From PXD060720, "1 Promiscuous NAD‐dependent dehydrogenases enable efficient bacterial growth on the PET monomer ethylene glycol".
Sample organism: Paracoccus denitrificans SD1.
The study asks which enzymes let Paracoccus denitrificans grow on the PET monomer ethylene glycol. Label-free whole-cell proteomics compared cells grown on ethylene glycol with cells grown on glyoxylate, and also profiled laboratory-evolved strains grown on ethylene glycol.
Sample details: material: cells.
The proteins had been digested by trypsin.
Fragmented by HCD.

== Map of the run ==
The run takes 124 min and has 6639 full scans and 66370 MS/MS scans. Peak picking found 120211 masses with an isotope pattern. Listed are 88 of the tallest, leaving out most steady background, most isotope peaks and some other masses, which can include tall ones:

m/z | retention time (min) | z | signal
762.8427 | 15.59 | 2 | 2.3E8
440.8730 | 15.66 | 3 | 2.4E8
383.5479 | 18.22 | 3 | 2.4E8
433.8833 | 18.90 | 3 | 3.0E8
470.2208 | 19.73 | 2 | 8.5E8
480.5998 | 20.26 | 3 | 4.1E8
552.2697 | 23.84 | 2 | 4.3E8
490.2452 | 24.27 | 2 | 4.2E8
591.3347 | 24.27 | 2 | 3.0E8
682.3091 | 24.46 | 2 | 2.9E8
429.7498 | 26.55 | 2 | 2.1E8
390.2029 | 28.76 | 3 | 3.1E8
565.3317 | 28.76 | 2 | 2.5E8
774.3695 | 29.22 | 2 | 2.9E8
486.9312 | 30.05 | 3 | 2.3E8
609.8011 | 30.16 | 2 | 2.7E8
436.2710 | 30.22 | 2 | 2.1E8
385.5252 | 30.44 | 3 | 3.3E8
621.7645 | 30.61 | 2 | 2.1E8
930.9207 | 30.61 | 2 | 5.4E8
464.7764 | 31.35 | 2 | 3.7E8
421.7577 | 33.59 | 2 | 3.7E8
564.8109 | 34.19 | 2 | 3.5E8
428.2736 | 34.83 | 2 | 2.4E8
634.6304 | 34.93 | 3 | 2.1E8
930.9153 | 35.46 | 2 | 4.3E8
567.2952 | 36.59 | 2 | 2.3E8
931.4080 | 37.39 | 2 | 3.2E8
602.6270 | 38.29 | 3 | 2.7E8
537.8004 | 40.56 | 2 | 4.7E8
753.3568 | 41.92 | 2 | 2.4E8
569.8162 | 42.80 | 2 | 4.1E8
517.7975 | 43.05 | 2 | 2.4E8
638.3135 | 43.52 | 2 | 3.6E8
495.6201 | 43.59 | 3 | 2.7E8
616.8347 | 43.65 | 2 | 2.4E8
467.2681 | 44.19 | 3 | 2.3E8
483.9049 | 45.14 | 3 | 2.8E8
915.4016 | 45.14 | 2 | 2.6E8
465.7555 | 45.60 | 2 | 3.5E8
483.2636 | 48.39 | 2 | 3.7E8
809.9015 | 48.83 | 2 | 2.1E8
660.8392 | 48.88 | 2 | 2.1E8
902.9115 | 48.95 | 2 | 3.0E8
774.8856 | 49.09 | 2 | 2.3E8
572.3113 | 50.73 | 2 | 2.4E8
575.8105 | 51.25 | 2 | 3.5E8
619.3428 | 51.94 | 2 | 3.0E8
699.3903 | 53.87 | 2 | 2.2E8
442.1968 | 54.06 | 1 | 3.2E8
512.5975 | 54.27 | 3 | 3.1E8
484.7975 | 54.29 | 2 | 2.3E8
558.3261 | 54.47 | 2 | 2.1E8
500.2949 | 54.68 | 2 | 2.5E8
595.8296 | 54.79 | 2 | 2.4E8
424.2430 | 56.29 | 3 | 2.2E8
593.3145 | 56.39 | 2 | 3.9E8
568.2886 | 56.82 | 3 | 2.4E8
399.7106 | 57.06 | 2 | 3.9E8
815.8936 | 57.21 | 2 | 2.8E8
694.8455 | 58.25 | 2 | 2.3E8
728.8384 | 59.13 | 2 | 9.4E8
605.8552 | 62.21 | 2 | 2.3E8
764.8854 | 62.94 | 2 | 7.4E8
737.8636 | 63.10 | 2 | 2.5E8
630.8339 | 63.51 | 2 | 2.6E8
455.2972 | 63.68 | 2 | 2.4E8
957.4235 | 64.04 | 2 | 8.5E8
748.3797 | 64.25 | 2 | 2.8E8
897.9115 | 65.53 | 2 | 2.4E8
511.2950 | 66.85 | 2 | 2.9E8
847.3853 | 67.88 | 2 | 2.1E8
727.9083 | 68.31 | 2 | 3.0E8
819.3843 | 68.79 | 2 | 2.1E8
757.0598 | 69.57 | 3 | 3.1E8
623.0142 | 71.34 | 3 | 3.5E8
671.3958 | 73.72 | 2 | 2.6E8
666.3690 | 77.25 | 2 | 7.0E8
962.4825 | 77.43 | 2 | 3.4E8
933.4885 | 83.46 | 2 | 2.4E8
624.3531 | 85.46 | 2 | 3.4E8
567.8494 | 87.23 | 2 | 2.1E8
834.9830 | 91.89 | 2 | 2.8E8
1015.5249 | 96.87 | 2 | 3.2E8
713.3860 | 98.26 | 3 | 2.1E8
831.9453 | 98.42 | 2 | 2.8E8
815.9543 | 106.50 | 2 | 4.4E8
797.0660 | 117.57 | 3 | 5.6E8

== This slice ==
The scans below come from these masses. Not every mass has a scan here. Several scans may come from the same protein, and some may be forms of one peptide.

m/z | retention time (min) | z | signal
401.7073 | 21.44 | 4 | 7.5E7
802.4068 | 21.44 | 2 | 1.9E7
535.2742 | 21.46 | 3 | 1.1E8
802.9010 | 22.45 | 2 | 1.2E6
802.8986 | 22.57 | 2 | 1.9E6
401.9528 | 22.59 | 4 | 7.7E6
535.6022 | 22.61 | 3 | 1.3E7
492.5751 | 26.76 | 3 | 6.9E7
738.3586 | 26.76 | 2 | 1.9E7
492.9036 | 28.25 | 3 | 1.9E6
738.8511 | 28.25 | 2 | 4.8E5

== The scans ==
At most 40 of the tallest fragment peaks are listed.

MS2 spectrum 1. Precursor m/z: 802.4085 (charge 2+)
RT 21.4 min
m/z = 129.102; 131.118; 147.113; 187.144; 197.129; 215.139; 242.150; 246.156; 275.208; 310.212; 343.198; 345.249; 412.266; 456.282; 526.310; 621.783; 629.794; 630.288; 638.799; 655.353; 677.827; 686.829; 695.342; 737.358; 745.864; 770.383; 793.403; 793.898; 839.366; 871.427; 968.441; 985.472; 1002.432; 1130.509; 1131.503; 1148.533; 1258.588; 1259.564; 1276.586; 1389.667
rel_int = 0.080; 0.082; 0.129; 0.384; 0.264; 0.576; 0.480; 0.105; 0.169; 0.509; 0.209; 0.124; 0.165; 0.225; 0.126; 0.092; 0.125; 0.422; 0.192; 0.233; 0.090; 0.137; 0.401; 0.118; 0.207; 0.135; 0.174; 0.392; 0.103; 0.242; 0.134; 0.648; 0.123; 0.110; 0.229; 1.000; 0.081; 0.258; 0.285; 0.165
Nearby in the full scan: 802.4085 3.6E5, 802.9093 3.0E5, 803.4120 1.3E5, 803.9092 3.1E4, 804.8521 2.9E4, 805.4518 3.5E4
Peptide candidates:
1) LTLQYNTDENHKK [almost certain]
Source protein: Extracellular solute-binding protein, family 5 (Pden_1328, A1B1N9)
Assignments: {"y9": 1148.533, "y8": 985.472, "b2": 215.139, "b3-18": 310.212, "int. LQ": 242.150, "y10-17^2": 630.288, "y11^2": 695.342, "prec-17^2": 793.898, "a2": 187.144, "y10": 1276.586, "b2-18": 197.129, "y10-17": 1259.564, "y7": 871.427, "y5": 655.353, "y9-17": 1131.503, "b4": 456.282, "int. TLQ": 343.198, "y12^2": 745.864, "y10^2": 638.799, "prec-18^2": 793.403, "y2": 275.208, "y3": 412.266, "y11": 1389.667, "y11-17^2": 686.829, "y6": 770.383, "y8-17": 968.441, "y1": 147.113, "y4": 526.310, "y10-18^2": 629.794, "y12-17^2": 737.358, "y10-18": 1258.588, "y1-18": 129.102}

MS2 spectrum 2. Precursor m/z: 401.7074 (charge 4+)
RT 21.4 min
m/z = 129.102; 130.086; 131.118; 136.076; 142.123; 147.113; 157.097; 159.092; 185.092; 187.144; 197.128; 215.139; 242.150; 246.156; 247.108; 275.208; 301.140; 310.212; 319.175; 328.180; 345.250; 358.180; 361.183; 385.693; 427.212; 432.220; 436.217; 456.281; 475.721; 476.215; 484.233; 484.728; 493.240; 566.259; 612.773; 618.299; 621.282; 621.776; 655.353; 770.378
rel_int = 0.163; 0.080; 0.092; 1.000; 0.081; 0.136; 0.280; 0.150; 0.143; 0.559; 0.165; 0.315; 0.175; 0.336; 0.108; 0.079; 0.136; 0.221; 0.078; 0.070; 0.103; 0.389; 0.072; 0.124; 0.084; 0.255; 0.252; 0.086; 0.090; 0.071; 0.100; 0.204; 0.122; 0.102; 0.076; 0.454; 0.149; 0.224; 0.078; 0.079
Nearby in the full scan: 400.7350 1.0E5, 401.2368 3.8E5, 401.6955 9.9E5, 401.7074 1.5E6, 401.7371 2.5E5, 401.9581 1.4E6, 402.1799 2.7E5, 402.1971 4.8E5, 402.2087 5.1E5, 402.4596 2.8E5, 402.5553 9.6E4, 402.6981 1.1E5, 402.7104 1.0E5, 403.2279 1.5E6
The same neutral mass as scan 1, at another charge and at about the same time. The peaks in common include that scan's b2, b4, y1, y2, y5 and y6.
Peptide candidates:
1) LTLQYNTDENHKK [almost certain]
Source protein: Extracellular solute-binding protein, family 5 (Pden_1328, A1B1N9)
Assignments: {"immonium Y": 136.076, "a2": 187.144, "b2": 215.139, "y7^2": 436.217, "b3-18": 310.212, "y8-17^2": 484.728, "int. LQ": 242.150, "b2-18": 197.128, "y1-18": 129.102, "y1": 147.113, "y6^2": 385.693, "y8^2": 493.240, "y9-17^2": 566.259, "y8-18^2": 484.233, "b4": 456.281, "y7-18^2": 427.212, "y1-17": 130.086, "y2": 275.208, "y6": 770.378, "y5-18^2": 319.175, "y5": 655.353, "y5^2": 328.180}

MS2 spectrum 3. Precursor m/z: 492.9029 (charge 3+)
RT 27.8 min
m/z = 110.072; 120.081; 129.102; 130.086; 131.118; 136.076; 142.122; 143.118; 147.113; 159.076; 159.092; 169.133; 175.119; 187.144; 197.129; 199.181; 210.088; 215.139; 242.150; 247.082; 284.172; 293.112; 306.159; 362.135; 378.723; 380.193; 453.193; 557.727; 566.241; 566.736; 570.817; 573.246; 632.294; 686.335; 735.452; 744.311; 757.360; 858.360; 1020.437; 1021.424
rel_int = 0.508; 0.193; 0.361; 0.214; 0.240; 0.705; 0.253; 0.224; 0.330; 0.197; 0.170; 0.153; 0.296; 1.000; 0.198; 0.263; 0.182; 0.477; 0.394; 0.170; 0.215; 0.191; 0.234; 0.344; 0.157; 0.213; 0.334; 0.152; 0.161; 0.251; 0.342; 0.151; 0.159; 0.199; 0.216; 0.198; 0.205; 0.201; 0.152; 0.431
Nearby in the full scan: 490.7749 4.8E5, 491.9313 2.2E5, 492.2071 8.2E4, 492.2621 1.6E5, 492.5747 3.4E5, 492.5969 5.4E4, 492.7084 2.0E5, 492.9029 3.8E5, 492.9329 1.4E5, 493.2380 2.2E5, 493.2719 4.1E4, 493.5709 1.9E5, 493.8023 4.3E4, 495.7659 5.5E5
Against scan 1, this peptide measures about 127.12 Da lighter. The peaks in common include scan 1's b2 and y1. Moved by the same mass: scan 1's y7 to 744.311 (y6 here), y8 to 858.360 (y7 here), y9 to 1021.424 (y8 here).
Peptide candidates:
1) LTLQYNTDEN[Deamidated]HK [highly likely]
2) LTLQYN[Deamidated]TDENHK [less likely]
The peaks do not settle the modification site.
Source protein: Extracellular solute-binding protein, family 5 (Pden_1328, A1B1N9)
Assignments for the first candidate: {"a2": 187.144, "immonium Y": 136.076, "immonium H": 110.072, "b2": 215.139, "y8": 1021.424, "int. LQ": 242.150, "y1-18": 129.102, "y1": 147.113, "y9-17^2": 566.736, "y2": 284.172, "y1-17": 130.086, "y7": 858.360, "y6": 744.311, "b2-18": 197.129, "y9-18^2": 566.241}

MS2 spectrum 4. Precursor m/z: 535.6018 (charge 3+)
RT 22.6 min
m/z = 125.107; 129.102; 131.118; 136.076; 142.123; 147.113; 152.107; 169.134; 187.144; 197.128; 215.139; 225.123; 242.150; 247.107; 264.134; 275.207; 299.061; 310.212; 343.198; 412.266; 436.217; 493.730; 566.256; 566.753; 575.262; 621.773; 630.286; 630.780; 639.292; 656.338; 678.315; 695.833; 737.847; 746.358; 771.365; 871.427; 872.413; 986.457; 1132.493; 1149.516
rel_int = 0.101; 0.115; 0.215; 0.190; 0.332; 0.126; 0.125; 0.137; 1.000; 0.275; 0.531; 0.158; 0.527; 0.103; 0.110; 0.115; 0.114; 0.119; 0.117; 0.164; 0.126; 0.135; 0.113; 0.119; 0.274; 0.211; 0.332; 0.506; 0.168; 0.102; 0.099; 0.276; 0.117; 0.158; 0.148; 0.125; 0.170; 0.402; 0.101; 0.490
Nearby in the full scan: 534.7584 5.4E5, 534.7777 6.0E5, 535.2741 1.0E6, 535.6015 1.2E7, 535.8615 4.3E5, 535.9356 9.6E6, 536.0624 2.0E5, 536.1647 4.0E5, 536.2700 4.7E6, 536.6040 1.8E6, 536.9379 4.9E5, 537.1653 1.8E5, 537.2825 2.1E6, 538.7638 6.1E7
Against scan 1, the neutral mass is about 0.98 Da heavier. Shared peaks include scan 1's b2, y1, y2 and y3. Shifted by that mass: scan 1's y5 to 656.338, y6 to 771.365, y7 to 872.413, y8 to 986.457, y9 to 1149.516.
Peptide candidates:
1) LTLQYNTDEN[Deamidated]HKK [highly likely]
Source protein: Extracellular solute-binding protein, family 5 (Pden_1328, A1B1N9)
Assignments: {"a2": 187.144, "b2": 215.139, "int. LQ": 242.150, "y10-17^2": 630.780, "y9": 1149.516, "y8": 986.457, "y10-18^2": 630.286, "y11^2": 695.833, "b2-18": 197.128, "y9^2": 575.262, "immonium Y": 136.076, "y7": 872.413, "y10^2": 639.292, "y3": 412.266, "y12^2": 746.358, "y6": 771.365, "y8^2": 493.730, "y1": 147.113, "b3-18": 310.212, "y9-17^2": 566.753, "y12-17^2": 737.847, "int. TLQ": 343.198, "y1-18": 129.102, "y2": 275.207, "y9-18^2": 566.256, "y5": 656.338, "y9-17": 1132.493}

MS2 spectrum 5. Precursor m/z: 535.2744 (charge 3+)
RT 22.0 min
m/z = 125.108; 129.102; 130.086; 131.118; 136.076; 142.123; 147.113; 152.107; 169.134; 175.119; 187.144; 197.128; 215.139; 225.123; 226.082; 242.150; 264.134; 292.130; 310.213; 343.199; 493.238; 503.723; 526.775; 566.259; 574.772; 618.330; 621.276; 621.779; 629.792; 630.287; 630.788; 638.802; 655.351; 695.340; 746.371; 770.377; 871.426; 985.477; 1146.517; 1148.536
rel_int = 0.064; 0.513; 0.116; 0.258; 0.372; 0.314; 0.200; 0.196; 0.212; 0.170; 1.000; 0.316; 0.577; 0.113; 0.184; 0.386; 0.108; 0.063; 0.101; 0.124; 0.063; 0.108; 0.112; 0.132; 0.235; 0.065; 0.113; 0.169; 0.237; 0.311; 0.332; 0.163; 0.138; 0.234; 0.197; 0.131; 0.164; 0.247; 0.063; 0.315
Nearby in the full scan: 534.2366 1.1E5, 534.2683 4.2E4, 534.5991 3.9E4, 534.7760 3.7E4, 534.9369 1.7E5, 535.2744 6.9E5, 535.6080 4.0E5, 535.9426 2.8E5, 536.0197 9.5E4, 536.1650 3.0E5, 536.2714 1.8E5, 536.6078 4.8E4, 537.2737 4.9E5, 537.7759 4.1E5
Same neutral mass as scan 2, at another charge. Recurring here: that scan's b2, y1, y5, y6 and y8^2.
Peptide candidates:
1) LTLQYNTDENHKK [almost certain]
Source protein: Extracellular solute-binding protein, family 5 (Pden_1328, A1B1N9)
Assignments: {"a2": 187.144, "b2": 215.139, "y1-18": 129.102, "int. LQ": 242.150, "immonium Y": 136.076, "y10-17^2+i": 630.788, "b2-18": 197.128, "y9": 1148.536, "y10-17^2": 630.287, "y8": 985.477, "y10-18^2": 629.792, "y9^2": 574.772, "y11^2": 695.340, "y1": 147.113, "y7": 871.426, "y10^2": 638.802, "y5": 655.351, "y9-17^2": 566.259, "y6": 770.377, "int. TLQ": 343.199, "y1-17": 130.086, "int. QY-28": 264.134, "b3-18": 310.213, "y8^2": 493.238, "int. QY": 292.130}

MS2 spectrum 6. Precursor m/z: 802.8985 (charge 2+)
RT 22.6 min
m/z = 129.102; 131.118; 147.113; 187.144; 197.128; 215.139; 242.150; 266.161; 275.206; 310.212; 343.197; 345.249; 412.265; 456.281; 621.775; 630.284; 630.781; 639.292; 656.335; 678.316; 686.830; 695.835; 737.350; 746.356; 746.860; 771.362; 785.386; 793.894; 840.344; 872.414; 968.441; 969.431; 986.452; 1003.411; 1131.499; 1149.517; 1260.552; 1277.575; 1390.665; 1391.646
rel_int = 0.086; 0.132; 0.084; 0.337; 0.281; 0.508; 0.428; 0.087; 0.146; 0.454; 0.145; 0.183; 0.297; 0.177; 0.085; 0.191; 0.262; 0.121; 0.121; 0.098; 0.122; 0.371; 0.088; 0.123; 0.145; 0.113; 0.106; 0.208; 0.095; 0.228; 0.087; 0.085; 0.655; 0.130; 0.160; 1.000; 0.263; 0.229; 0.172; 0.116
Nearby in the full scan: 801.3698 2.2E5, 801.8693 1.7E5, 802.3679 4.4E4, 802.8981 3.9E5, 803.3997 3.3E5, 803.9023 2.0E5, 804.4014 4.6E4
The same neutral mass as scan 4, in a different charge state and at about the same time. Recurring here: scan 4's y5, y6, y7, y8, y9, y10^2, y11^2 and y12^2.
Peptide candidates:
1) LTLQYNTDEN[Deamidated]HKK [almost certain]
Source protein: Extracellular solute-binding protein, family 5 (Pden_1328, A1B1N9)
Assignments: {"y9": 1149.517, "y8": 986.452, "b2": 215.139, "b3-18": 310.212, "int. LQ": 242.150, "y11^2": 695.835, "a2": 187.144, "y3": 412.265, "b2-18": 197.128, "y10-17": 1260.552, "y10-17^2": 630.781, "y10": 1277.575, "y7": 872.414, "prec-18^2": 793.894, "y10-18^2": 630.284, "b4": 456.281, "y11": 1390.665, "y9-18": 1131.499, "y2": 275.206, "int. TLQ": 343.197, "y12^2+i": 746.860, "y12^2": 746.356, "y11-18^2": 686.830, "y5": 656.335, "y10^2": 639.292, "y6": 771.362, "y12-18^2": 737.350, "y8-18": 968.441, "int. HK": 266.161, "y1-18": 129.102, "y8-17": 969.431, "y1": 147.113}

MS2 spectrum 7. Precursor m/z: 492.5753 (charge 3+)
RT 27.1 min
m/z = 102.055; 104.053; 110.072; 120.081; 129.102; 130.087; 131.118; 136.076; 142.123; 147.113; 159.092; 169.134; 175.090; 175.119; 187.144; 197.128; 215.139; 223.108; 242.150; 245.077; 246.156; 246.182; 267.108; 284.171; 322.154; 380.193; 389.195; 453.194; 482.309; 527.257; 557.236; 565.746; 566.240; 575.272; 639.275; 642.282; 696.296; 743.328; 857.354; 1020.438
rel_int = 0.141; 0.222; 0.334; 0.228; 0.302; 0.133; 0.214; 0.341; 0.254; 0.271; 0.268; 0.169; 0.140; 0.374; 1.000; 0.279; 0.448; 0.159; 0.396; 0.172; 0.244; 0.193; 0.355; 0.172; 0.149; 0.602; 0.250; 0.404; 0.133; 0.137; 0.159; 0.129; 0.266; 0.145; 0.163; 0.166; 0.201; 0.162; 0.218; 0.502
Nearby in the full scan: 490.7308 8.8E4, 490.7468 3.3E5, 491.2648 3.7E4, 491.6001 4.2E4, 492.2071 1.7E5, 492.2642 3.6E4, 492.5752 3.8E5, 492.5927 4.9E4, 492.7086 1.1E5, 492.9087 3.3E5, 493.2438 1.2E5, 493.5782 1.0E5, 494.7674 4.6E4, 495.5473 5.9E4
Against scan 3, this peptide measures about 0.98 Da lighter. Recurring here: scan 3's b2, y1 and y2. Moved by the same mass: scan 3's y6 to 743.328, y8 to 1020.438.
Peptide candidates:
1) LTLQYNTDENHK [almost certain]
Source protein: Extracellular solute-binding protein, family 5 (Pden_1328, A1B1N9)
Assignments: {"a2": 187.144, "y8": 1020.438, "b2": 215.139, "int. LQ": 242.150, "immonium Y": 136.076, "immonium H": 110.072, "y1-18": 129.102, "b2-18": 197.128, "y1": 147.113, "y9-17^2": 566.240, "y2": 284.171, "int. DE": 245.077, "y5": 642.282, "y6": 743.328, "immonium E": 102.055, "y4": 527.257, "y1-17": 130.087, "y9-18^2": 565.746}

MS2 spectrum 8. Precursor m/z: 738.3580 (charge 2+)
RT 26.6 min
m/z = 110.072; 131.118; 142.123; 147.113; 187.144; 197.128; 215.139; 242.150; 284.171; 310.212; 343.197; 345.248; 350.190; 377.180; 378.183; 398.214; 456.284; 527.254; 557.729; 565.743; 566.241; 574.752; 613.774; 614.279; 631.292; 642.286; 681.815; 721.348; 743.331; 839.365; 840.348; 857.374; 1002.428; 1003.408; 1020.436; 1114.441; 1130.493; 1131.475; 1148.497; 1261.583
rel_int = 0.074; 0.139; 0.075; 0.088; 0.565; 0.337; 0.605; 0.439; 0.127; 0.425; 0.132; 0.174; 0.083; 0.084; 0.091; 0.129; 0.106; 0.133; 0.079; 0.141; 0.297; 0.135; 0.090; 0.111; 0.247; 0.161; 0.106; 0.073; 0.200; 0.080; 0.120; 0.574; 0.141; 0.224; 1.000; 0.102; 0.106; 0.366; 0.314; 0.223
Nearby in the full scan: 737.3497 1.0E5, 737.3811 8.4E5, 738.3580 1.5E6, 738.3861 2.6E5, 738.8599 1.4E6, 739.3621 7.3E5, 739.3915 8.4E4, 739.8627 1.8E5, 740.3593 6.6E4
Same neutral mass as scan 7, in a different charge state and at about the same time. Recurring here: scan 7's b2, y1, y2, y4, y5, y6 and y8.
Peptide candidates:
1) LTLQYNTDENHK [almost certain]
Source protein: Extracellular solute-binding protein, family 5 (Pden_1328, A1B1N9)
Assignments: {"y8": 1020.436, "b2": 215.139, "y7": 857.374, "a2": 187.144, "int. LQ": 242.150, "b3-18": 310.212, "y9-17": 1131.475, "b2-18": 197.128, "y9": 1148.497, "y9-17^2": 566.241, "y10^2": 631.292, "y8-17": 1003.408, "y10": 1261.583, "y6": 743.331, "y5": 642.286, "y9-18^2": 565.743, "y8-18": 1002.428, "y9^2": 574.752, "y4": 527.254, "int. TLQ": 343.197, "y3": 398.214, "y2": 284.171, "y7-17": 840.348, "b4": 456.284, "y9-18": 1130.493, "y11^2": 681.815, "y1": 147.113, "y7-18": 839.365, "immonium H": 110.072}

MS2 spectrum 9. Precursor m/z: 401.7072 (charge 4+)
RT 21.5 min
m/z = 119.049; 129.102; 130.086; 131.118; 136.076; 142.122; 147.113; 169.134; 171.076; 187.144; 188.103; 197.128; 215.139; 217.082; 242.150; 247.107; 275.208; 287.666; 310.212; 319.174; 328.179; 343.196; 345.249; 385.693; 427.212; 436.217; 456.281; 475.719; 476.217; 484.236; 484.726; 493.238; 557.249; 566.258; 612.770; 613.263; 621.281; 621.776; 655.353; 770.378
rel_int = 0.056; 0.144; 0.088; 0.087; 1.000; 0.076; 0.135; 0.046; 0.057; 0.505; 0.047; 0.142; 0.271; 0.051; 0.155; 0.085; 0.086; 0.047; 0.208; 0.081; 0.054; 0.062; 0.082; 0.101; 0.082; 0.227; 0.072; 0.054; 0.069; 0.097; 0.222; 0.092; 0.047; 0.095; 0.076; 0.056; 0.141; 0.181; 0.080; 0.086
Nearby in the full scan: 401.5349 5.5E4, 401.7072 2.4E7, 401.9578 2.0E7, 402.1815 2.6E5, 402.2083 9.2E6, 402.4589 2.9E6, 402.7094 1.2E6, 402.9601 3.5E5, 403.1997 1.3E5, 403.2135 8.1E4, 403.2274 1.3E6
The same precursor as scan 2 and at about the same time. The peaks in common include scan 2's y1, y2, y5, y5^2, y6, y6^2, y7^2 and y8^2.
Peptide candidates:
1) LTLQYNTDENHKK [almost certain]
Source protein: Extracellular solute-binding protein, family 5 (Pden_1328, A1B1N9)
Assignments: {"immonium Y": 136.076, "a2": 187.144, "b2": 215.139, "y7^2": 436.217, "y8-17^2": 484.726, "b3-18": 310.212, "int. LQ": 242.150, "y1-18": 129.102, "b2-18": 197.128, "y1": 147.113, "y6^2": 385.693, "y8-18^2": 484.236, "y9-17^2": 566.258, "y8^2": 493.238, "y1-17": 130.086, "y6": 770.378, "y2": 275.208, "y7-18^2": 427.212, "y5-18^2": 319.174, "y5": 655.353, "b4": 456.281, "int. TLQ": 343.196, "y5^2": 328.179, "int. TD": 217.082}

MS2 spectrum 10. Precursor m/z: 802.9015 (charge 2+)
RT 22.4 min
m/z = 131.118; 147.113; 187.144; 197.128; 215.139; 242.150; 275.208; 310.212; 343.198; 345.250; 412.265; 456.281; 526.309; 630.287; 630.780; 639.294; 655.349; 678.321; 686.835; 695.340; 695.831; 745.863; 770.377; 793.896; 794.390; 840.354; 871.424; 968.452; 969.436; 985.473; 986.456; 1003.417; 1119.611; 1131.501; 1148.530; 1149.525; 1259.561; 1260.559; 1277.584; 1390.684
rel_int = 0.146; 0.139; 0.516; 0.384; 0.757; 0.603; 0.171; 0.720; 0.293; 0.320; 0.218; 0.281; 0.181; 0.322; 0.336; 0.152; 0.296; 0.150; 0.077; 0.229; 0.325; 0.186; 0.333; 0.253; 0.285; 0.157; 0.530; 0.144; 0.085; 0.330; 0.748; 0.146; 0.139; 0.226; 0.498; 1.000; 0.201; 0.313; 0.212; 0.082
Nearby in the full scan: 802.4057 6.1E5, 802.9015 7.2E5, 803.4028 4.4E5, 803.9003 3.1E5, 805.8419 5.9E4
The same neutral mass as scan 4, in a different charge state and at about the same time. A modification may sit on another residue here, which would move the fragments between the two sites. The peaks in common include scan 4's b2, y1, y2, y3, y8, y9, y10^2 and y11^2.
Peptide candidates:
1) LTLQYN[Deamidated]TDENHKK [almost certain]
Source protein: Extracellular solute-binding protein, family 5 (Pden_1328, A1B1N9)
Assignments: {"y9": 1149.525, "b2": 215.139, "y8": 986.456, "b3-18": 310.212, "int. LQ": 242.150, "y7": 871.424, "a2": 187.144, "b2-18": 197.128, "y10-17^2": 630.780, "y6": 770.377, "y11^2": 695.831, "y10-18^2": 630.287, "y10-17": 1260.559, "y5": 655.349, "int. TLQ": 343.198, "prec-17^2": 794.390, "b4": 456.281, "prec-18^2": 793.896, "y9-18": 1131.501, "y3": 412.265, "y10": 1277.584, "y10-18": 1259.561, "y4": 526.309, "y2": 275.208, "y10^2": 639.294, "y8-18": 968.452, "y1": 147.113, "y8-17": 969.436, "y11-18^2": 686.835}

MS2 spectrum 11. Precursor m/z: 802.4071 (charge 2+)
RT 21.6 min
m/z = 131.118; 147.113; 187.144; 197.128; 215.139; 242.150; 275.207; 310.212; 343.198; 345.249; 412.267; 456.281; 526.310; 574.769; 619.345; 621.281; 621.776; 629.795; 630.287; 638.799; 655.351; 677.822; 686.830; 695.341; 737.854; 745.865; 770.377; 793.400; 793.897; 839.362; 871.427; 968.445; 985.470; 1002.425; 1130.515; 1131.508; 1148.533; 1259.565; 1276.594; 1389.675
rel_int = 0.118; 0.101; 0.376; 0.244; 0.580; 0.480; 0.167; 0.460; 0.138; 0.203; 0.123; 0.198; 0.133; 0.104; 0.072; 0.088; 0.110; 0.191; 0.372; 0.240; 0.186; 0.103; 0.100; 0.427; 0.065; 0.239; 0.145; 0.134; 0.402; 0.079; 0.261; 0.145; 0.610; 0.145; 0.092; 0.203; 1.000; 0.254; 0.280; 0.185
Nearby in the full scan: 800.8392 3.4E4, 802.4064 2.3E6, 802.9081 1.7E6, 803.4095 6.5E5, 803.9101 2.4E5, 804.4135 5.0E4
The same neutral mass as scan 9, at another charge and at about the same time. Recurring here: scan 9's b2, b4, y1, y2, y5 and y6.
Peptide candidates:
1) LTLQYNTDENHKK [almost certain]
Source protein: Extracellular solute-binding protein, family 5 (Pden_1328, A1B1N9)
Assignments: {"y9": 1148.533, "y8": 985.470, "b2": 215.139, "int. LQ": 242.150, "b3-18": 310.212, "y11^2": 695.341, "prec-17^2": 793.897, "a2": 187.144, "y10-17^2": 630.287, "y10": 1276.594, "y7": 871.427, "y10-17": 1259.565, "b2-18": 197.128, "y10^2": 638.799, "y12^2": 745.865, "y9-17": 1131.508, "b4": 456.281, "y10-18^2": 629.795, "y5": 655.351, "y11": 1389.675, "y2": 275.207, "y8-17": 968.445, "y6": 770.377, "int. TLQ": 343.198, "prec-18^2": 793.400, "y4": 526.310, "y3": 412.267, "y9^2": 574.769, "y1": 147.113, "y11-17^2": 686.830, "y9-18": 1130.515, "b5": 619.345}

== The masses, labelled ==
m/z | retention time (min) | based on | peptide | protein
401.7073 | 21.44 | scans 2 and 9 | LTLQYNTDENHKK | Extracellular solute-binding protein, family 5 (A1B1N9)
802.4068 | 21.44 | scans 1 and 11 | LTLQYNTDENHKK | Extracellular solute-binding protein, family 5 (A1B1N9)
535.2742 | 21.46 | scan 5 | LTLQYNTDENHKK | Extracellular solute-binding protein, family 5 (A1B1N9)
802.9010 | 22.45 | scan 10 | LTLQYN[Deamidated]TDENHKK | Extracellular solute-binding protein, family 5 (A1B1N9)
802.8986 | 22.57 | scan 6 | LTLQYNTDEN[Deamidated]HKK | Extracellular solute-binding protein, family 5 (A1B1N9)
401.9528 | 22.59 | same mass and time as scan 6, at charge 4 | LTLQYNTDEN[Deamidated]HKK | Extracellular solute-binding protein, family 5 (A1B1N9)
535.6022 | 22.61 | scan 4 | LTLQYNTDEN[Deamidated]HKK | Extracellular solute-binding protein, family 5 (A1B1N9)
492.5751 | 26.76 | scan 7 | LTLQYNTDENHK | Extracellular solute-binding protein, family 5 (A1B1N9)
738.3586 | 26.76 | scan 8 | LTLQYNTDENHK | Extracellular solute-binding protein, family 5 (A1B1N9)
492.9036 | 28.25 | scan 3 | LTLQYNTDEN[Deamidated]HK (site uncertain) | Extracellular solute-binding protein, family 5 (A1B1N9)
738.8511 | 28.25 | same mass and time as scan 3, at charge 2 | LTLQYNTDEN[Deamidated]HK (site uncertain) | Extracellular solute-binding protein, family 5 (A1B1N9)

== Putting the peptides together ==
- Scans 1, 2, 3, 4, 5, 6, 7, 8, 9, 10 and 11: 2 peptides of Extracellular solute-binding protein, family 5 (Pden_1328, A1B1N9). These scans cover residues 383-395 of its 534 residues.